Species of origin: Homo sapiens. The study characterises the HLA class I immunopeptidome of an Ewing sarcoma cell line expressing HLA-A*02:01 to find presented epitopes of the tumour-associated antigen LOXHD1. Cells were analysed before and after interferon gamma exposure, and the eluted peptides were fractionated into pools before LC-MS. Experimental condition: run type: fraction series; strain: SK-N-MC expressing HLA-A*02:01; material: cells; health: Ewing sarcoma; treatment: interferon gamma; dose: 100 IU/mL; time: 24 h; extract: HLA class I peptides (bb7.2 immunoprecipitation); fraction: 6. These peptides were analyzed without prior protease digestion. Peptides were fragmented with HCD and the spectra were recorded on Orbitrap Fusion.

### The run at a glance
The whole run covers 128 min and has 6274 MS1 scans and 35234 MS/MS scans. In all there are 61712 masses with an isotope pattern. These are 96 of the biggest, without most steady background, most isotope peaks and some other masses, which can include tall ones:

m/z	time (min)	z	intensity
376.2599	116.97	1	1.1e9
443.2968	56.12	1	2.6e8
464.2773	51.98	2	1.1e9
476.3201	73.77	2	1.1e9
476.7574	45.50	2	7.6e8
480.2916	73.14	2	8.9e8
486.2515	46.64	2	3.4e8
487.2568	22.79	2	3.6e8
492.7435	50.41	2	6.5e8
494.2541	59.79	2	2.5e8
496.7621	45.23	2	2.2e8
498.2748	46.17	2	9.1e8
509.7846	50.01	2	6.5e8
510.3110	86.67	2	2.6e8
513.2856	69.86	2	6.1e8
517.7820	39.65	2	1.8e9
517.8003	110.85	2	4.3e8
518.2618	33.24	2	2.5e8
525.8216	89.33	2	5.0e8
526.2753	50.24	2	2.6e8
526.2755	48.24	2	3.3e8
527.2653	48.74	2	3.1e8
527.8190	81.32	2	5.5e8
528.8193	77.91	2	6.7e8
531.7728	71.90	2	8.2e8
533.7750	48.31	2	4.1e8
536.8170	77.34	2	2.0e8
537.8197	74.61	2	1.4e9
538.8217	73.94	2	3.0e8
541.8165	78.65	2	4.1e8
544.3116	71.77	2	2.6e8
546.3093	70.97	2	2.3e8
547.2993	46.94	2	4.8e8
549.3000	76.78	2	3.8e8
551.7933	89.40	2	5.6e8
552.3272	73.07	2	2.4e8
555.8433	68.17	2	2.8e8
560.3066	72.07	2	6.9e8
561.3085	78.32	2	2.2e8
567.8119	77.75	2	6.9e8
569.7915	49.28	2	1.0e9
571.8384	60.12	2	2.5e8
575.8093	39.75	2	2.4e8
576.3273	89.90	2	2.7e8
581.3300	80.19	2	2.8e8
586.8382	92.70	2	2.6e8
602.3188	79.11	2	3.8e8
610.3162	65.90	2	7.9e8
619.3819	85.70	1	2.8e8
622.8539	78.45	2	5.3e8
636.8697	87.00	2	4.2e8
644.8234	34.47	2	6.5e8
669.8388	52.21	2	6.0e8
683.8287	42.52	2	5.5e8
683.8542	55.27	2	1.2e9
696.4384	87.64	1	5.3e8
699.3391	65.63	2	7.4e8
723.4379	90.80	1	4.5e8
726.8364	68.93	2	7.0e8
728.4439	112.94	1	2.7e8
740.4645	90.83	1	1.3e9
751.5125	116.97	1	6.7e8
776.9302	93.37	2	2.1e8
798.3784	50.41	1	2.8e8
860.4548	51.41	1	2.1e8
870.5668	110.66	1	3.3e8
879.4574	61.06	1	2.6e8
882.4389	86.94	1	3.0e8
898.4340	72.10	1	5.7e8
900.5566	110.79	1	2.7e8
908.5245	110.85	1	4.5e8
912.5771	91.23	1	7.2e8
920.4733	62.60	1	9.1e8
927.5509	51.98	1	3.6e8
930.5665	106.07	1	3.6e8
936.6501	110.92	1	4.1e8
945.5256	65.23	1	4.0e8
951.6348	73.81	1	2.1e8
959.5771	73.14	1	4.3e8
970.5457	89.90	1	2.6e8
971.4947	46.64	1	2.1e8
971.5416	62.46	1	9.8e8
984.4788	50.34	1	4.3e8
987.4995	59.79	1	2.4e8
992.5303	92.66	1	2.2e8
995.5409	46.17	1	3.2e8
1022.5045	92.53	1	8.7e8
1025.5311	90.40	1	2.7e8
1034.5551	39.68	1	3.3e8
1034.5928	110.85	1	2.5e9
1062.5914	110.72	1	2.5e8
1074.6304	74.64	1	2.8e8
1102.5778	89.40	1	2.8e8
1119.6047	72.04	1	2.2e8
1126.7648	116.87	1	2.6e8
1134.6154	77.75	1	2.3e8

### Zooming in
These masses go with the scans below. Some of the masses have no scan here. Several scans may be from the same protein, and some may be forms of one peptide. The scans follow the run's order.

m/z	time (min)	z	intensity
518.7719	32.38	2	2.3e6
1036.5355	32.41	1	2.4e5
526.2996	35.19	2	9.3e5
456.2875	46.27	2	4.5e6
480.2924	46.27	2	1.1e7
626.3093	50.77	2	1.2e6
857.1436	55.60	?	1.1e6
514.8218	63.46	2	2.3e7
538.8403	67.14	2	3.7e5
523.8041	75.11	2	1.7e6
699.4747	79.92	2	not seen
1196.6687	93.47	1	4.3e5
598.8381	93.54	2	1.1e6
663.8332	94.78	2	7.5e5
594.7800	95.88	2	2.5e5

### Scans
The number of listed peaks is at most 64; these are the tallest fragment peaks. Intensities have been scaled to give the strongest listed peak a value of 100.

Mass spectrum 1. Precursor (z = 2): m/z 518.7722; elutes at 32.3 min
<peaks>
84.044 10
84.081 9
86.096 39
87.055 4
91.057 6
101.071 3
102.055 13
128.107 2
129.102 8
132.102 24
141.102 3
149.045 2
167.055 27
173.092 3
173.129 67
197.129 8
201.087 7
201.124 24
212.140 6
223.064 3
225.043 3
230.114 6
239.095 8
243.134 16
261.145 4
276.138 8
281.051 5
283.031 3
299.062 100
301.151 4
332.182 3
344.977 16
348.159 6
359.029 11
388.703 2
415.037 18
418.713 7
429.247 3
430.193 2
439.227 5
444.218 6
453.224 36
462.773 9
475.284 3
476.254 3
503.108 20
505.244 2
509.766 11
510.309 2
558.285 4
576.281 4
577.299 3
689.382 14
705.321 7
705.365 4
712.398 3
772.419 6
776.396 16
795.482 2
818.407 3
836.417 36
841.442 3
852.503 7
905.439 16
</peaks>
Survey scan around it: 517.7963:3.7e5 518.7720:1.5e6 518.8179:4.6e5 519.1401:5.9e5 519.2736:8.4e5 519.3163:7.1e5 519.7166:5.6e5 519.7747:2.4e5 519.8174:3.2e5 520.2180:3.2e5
Putative IDs:
- SLM(ox)KTQAEL (0.99)
Peak labels:
y1: 132.102
y2: 261.145
y3: 332.182
y6: 689.382
y7: 836.417
y7++: 418.713
b2: 201.124
b3: 348.159
b4: 476.254
b5: 577.299
b6: 705.365
b7: 776.396
b7++: 388.703
b8: 905.439
b8++: 453.224
y2-H2O: 243.134
y7-CH4SO: 772.419
y7-H2O: 818.407
b7-CH4SO: 712.398
b8-CH4SO: 841.442
b8-H2O++: 444.218
a2: 173.129
parent-H2O++: 509.766
int AE-CO: 173.092
int AE: 201.087
int TQ: 230.114
int M(ox)K: 276.138
int TQA: 301.151
int KTQA: 429.247
int TQAE: 430.193
int M(ox)KTQ: 505.244
immonium E-H2O: 84.044
immonium K-NH3: 84.081
immonium L/I: 86.096
immonium Q: 101.071
immonium E: 102.055

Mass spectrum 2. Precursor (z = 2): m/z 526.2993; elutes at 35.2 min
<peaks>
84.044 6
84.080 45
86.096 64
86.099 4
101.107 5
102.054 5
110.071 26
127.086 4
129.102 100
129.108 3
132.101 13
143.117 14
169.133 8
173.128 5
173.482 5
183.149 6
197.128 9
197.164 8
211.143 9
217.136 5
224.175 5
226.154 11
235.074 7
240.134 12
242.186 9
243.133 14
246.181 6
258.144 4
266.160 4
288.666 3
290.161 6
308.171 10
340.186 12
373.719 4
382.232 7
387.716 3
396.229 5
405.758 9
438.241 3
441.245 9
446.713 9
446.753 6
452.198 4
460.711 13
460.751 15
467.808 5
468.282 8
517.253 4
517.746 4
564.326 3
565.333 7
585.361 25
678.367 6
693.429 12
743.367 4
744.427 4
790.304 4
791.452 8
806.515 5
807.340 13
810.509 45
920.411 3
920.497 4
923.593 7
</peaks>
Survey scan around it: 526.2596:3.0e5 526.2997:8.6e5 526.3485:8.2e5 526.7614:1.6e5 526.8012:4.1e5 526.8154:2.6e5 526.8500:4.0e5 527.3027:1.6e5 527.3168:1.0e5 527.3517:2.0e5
Putative IDs:
- GLHKQNLEI (0.99)
Peak labels:
y1: 132.101
y6: 744.427
y7++: 441.245
b3: 308.171
b5: 564.326
b6: 678.367
b7: 791.452
b7++: 396.229
b8: 920.497
b8++: 460.751
y2-H2O: 243.133
b3-H2O: 290.161
b7-NH3++: 387.716
a2: 143.117
immonium E-H2O: 84.044
immonium K-NH3: 84.080
immonium L/I: 86.096
immonium K: 101.107
immonium E: 102.054
immonium H: 110.071
Looks chimeric with: KLPKPLEKV (2+, m/z 526.35): b2 242.186, y2 246.181, y5 585.361, b7 806.515, y7 810.509, y8 923.593

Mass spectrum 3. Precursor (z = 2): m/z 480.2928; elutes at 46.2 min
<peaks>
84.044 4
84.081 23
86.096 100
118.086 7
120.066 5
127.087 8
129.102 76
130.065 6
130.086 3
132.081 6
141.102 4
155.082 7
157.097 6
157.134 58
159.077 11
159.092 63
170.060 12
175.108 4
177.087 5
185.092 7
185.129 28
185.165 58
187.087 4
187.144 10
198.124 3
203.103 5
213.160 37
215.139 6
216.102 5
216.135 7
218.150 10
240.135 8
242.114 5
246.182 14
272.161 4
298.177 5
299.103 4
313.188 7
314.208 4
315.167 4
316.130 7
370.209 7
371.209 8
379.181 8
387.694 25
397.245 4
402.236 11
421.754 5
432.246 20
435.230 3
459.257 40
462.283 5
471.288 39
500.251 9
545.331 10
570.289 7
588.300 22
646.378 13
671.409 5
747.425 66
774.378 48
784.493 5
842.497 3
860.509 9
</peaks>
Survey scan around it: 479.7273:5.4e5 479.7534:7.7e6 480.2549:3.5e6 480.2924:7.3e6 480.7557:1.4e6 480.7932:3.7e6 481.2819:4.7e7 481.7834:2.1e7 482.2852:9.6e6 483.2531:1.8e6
Putative IDs:
- VLTTIGEKV (0.99)
Peak labels:
y1: 118.086
y2: 246.182
y4: 432.246
y5: 545.331
y6: 646.378
y7: 747.425
y8: 860.509
b2: 213.160
b3: 314.208
b8: 842.497
b8++: 421.754
b4-H2O: 397.245
a2: 185.165
parent-H2O++: 471.288
int TIG: 272.161
int GEK: 315.167
immonium E-H2O: 84.044
immonium K-NH3: 84.081
immonium L/I: 86.096
Looks chimeric with: ALWEGPSKA (2+, m/z 479.75): b2 185.129, y2 218.150, b3 371.209, y4 402.236, y5 459.257, b4 500.251, y6 588.300, y7 774.378

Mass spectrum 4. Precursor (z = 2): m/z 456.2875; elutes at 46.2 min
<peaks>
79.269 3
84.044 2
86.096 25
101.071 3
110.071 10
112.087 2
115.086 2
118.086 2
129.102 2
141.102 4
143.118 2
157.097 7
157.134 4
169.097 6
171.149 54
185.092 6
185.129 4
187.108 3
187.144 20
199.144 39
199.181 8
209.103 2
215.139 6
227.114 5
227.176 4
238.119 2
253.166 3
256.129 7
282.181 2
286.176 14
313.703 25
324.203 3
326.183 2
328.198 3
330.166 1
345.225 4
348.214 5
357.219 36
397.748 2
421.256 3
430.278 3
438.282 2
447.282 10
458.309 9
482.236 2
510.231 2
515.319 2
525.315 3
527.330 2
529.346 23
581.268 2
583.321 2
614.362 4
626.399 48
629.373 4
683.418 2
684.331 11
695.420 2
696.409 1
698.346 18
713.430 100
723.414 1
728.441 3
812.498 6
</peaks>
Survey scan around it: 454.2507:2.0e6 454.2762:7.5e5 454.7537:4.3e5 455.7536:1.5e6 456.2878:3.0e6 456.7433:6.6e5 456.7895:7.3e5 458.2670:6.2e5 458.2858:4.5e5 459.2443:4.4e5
Putative IDs:
- VVSPALRAV (0.99)
Peak labels:
y1: 118.086
y3: 345.225
y4: 458.309
y5: 529.346
y6: 626.399
y6++: 313.703
y7: 713.430
y7++: 357.219
y8: 812.498
b2: 199.144
b3: 286.176
b8++: 397.748
y3-NH3: 328.198
y7-H2O: 695.420
y7-NH3: 696.409
y7-H2O++: 348.214
a2: 171.149
parent-H2O++: 447.282
int PA-CO: 141.102
int SP-CO: 157.097
int AL-CO: 157.134
int PA: 169.097
int SP: 185.092
int AL: 185.129
int VS: 187.108
int SPA-H2O: 238.119
int SPA: 256.129
int PAL: 282.181
int PALR: 438.282
immonium L/I: 86.096
immonium R-NH3: 112.087
Looks chimeric with: TLDGSLHAV (2+, m/z 456.74): b2 215.139, y3 326.183, b3 330.166, y6 583.321, y7 698.346

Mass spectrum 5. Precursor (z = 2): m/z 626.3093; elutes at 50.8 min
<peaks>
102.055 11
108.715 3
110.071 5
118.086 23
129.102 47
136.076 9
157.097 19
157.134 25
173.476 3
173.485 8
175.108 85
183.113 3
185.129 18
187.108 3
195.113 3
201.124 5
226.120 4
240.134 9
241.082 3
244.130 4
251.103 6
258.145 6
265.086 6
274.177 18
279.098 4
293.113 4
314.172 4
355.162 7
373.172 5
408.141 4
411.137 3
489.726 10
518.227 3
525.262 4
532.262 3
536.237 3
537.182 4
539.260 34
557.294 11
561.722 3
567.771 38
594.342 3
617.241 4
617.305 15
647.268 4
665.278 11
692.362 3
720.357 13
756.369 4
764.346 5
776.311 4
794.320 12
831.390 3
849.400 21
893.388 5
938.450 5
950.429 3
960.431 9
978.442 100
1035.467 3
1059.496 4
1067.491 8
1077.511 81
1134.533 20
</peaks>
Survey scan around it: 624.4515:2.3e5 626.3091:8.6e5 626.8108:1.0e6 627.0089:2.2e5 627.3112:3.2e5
Putative IDs:
- ALEKDYEEVGV (0.99)
Peak labels:
y1: 118.086
y2: 175.108
y3: 274.177
y5: 532.262
y8: 938.450
y9: 1067.491
b2: 185.129
b3: 314.172
b5: 557.294
b6: 720.357
b7: 849.400
b8: 978.442
b8++: 489.726
b9: 1077.511
b9++: 539.260
b10: 1134.533
b10++: 567.771
y2-H2O: 157.097
b7-H2O: 831.390
b8-H2O: 960.431
b9-H2O: 1059.496
a2: 157.134
a6: 692.362
parent-H2O++: 617.305
int EK-H2O: 240.134
int KD: 244.130
int DY-CO: 251.103
int EK: 258.145
int DY: 279.098
int YE: 293.113
int EKD-H2O: 355.162
int EKD: 373.172
int DYE: 408.141
int EKDY: 536.237
int DYEE: 537.182
immonium E: 102.055
immonium Y: 136.076

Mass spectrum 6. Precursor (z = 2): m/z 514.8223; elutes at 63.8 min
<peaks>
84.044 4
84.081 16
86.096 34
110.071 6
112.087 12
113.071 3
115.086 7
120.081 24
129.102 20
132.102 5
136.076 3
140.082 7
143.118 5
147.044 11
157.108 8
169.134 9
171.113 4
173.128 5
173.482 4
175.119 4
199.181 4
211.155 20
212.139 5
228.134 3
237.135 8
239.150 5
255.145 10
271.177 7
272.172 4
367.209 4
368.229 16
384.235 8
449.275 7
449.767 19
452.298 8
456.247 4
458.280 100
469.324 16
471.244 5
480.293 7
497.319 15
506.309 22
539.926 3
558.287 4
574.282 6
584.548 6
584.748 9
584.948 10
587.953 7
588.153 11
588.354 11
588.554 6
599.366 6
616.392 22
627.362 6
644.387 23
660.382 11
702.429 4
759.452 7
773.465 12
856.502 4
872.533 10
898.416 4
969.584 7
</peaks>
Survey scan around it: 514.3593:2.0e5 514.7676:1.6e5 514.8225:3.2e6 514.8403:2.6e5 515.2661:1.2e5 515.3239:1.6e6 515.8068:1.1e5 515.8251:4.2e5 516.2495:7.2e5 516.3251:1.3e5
Putative IDs:
- RVAGIFPRL (0.99)
Peak labels:
y1: 132.102
y6: 702.429
y7: 773.465
y8: 872.533
b4: 384.235
b5: 497.319
b6: 644.387
b8++: 449.275
y2-NH3: 271.177
y3-NH3: 368.229
b2-NH3: 239.150
b4-NH3: 367.209
b5-NH3: 480.293
b6-NH3: 627.362
a5: 469.324
a6: 616.392
parent-NH3++: 506.309
int VAG: 228.134
immonium L/I: 86.096
immonium R-NH3: 112.087
immonium F: 120.081

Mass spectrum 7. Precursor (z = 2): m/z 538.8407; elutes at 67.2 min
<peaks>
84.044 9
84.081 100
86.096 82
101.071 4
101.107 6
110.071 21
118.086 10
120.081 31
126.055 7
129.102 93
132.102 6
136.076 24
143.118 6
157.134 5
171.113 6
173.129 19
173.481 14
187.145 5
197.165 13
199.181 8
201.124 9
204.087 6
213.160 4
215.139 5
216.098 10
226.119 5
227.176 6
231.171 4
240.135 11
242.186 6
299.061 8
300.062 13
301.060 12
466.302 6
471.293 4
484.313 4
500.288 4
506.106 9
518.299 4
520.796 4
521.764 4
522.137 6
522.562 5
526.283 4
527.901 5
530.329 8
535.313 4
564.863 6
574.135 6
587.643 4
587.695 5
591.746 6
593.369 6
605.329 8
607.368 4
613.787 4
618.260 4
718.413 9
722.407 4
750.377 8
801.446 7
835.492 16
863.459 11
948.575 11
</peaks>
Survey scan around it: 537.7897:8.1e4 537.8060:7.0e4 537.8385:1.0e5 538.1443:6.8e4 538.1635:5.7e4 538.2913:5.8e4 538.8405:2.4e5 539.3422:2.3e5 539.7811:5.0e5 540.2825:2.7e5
Putative IDs:
- KLLEKFSLV (0.98)
Peak labels:
y1: 118.086
y2: 231.171
y5: 593.369
y6: 722.407
y7: 835.492
y8: 948.575
b2: 242.186
b4: 484.313
y2-H2O: 213.160
b4-H2O: 466.302
b8-H2O++: 471.293
a1: 101.107
parent-NH3++: 530.329
int LEKF: 518.299
immonium E-H2O: 84.044
immonium K-NH3: 84.081
immonium L/I: 86.096
immonium F: 120.081

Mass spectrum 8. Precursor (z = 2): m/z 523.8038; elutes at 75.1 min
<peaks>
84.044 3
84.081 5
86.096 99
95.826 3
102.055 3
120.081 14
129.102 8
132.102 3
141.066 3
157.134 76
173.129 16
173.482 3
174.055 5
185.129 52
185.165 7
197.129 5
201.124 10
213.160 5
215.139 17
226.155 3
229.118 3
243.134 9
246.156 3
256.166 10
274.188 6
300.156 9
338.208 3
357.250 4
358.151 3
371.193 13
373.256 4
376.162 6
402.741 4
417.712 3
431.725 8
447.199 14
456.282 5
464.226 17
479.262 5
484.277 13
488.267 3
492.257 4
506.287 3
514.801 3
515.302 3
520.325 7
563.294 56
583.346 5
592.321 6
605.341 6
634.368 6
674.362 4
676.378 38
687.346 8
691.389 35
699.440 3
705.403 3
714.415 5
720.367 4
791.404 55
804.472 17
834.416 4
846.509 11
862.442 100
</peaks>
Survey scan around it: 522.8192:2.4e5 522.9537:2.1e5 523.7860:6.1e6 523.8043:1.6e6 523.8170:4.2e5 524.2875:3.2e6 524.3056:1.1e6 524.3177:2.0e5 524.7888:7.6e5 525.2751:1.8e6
Putative IDs:
- ELIGNFVRV (0.99)
Peak labels:
y2: 274.188
y3: 373.256
y4: 520.325
y5: 634.368
y6: 691.389
y7: 804.472
y7++: 402.741
b2: 243.134
b3-H2O: 338.208
a1: 102.055
a2: 215.139
parent-H2O++: 514.801
immonium E-H2O: 84.044
immonium L/I: 86.096
immonium F: 120.081
parent-H2O++ iso1: 515.302

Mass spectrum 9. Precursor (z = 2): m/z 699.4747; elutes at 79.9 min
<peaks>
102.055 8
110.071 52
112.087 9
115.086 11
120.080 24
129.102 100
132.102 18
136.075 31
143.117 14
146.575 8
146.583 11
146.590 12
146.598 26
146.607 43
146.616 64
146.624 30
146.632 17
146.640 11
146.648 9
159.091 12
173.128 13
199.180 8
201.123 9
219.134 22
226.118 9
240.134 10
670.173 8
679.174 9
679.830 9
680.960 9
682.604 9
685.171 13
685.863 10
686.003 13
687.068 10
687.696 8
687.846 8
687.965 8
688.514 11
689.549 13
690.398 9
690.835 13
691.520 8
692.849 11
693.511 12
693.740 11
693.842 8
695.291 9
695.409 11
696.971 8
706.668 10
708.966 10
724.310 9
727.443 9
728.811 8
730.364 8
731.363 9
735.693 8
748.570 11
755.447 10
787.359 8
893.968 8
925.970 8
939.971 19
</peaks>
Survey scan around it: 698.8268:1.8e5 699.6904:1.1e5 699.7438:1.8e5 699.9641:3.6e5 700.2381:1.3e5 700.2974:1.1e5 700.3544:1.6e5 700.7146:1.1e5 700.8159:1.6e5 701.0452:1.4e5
Putative IDs: no peptide assigned

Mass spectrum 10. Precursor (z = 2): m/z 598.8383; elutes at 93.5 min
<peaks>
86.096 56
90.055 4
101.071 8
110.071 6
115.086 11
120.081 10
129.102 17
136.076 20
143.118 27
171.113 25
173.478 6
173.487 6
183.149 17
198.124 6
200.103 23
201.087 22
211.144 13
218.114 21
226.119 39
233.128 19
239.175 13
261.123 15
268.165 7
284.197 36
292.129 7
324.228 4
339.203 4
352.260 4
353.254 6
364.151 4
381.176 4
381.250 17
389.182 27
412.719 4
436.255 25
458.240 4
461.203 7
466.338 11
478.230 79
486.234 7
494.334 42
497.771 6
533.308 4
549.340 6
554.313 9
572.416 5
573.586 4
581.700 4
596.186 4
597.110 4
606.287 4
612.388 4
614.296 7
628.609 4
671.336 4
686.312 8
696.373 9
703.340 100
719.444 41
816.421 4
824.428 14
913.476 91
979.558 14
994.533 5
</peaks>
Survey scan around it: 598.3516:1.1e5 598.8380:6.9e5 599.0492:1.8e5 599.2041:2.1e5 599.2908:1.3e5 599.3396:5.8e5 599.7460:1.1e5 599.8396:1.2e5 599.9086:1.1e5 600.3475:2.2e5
Putative IDs:
- GLLPLPQPYQA (0.99)
Peak labels:
y1: 90.055
y2: 218.114
y3: 381.176
y4: 478.230
y5: 606.287
y6: 703.340
y7: 816.421
y8: 913.476
b2: 171.113
b3: 284.197
b4: 381.250
b5: 494.334
b7: 719.444
b9: 979.558
y2-H2O: 200.103
y2-NH3: 201.087
y3-NH3: 364.151
y4-NH3: 461.203
y6-NH3: 686.312
a2: 143.118
a4: 353.254
a5: 466.338
int LP-CO: 183.149
int PQ-CO: 198.124
int LP: 211.144
int PQ: 226.119
int PY-CO: 233.128
int PY: 261.123
int YQ: 292.129
int LLP: 324.228
int LPQ: 339.203
int QPY: 389.182
int PLPQ: 436.255
int PQPY: 486.234
int PLPQP: 533.308
int PQPYQ: 614.296
int PLPQPY: 696.373
immonium L/I: 86.096
immonium Q: 101.071
immonium Y: 136.076

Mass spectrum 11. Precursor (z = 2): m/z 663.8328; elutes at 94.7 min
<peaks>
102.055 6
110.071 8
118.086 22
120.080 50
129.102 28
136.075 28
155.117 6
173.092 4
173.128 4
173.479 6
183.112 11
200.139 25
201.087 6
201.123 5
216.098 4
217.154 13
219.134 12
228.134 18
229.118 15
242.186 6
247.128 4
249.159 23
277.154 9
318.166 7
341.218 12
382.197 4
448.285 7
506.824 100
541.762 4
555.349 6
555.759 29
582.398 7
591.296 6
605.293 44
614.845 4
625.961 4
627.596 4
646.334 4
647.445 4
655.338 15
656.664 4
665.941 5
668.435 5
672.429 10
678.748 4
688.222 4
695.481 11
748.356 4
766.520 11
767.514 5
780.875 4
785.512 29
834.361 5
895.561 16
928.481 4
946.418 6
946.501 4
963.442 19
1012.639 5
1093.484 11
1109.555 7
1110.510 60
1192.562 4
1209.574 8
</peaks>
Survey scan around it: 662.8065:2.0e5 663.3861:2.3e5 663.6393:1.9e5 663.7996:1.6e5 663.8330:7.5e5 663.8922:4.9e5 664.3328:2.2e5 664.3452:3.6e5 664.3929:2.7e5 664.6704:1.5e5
Putative IDs:
- YILDNETNFVV (0.99)
Peak labels:
y1: 118.086
y2: 217.154
b2: 277.154
b6: 748.356
b8: 963.442
b9: 1110.510
b10: 1209.574
b8-NH3: 946.418
b9-NH3: 1093.484
a2: 249.159
immonium E: 102.055
immonium F: 120.080
immonium Y: 136.075

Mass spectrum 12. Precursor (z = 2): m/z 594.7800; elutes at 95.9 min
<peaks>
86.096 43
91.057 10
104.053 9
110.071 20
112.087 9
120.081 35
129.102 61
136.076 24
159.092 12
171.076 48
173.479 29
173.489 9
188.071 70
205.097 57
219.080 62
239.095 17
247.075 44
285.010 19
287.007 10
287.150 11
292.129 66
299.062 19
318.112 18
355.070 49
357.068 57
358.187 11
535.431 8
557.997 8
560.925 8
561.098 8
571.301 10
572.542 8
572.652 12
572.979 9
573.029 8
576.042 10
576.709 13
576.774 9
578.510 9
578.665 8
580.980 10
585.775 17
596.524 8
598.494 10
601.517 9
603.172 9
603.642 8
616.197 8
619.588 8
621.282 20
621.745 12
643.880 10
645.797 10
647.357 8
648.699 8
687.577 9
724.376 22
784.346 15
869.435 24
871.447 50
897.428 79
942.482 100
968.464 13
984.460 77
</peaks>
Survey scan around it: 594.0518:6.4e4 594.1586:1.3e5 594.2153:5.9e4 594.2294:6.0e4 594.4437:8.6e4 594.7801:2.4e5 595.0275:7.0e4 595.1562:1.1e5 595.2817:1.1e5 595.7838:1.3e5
Putative IDs:
- DMAFRYLSW (0.99)
Peak labels:
y1: 205.097
y2: 292.129
y5: 724.376
y6: 871.447
y7: 942.482
b2: 247.075
b3: 318.112
b5: 621.282
b6: 784.346
b7: 897.428
b8: 984.460
a2: 219.080
a7: 869.435
parent-H2O++: 585.775
immonium L/I: 86.096
immonium M: 104.053
immonium R-NH3: 112.087
immonium F: 120.081
immonium Y: 136.076
immonium W: 159.092

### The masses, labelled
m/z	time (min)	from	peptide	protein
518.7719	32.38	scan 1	SLM(ox)KTQAEL	FANCF
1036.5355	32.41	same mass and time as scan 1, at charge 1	SLM(ox)KTQAEL	FANCF
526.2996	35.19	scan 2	GLHKQNLEI	RBM10
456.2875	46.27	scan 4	VVSPALRAV	KPNA1 (or a close relative)
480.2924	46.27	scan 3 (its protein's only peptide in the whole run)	VLTTIGEKV	TCP11L1 (rests on one peptide)
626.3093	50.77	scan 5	ALEKDYEEVGV	TUBA1B (or a close relative)
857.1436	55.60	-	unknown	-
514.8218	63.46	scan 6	RVAGIFPRL	CLPTM1
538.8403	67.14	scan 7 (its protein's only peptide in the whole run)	KLLEKFSLV	MIA2 (or a close relative) (rests on one peptide)
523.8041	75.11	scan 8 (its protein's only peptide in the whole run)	ELIGNFVRV	PDCL (rests on one peptide)
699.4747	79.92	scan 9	unknown	-
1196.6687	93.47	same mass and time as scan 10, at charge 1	GLLPLPQPYQA	RBM10
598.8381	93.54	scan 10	GLLPLPQPYQA	RBM10
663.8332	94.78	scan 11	YILDNETNFVV	CLPTM1
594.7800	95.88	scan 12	DMAFRYLSW	CLPTM1

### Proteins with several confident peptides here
- Scans 2 and 10: 2 peptides of RNA-binding protein 10 (RBM10, P98175). These scans cover residues 268-278 and 782-790 of its 930 residues.
- Scans 6, 11 and 12: 3 peptides of Putative lipid scramblase CLPTM1 (CLPTM1, O96005). These scans cover residues 409-419, 447-455 and 473-481 of its 669 residues.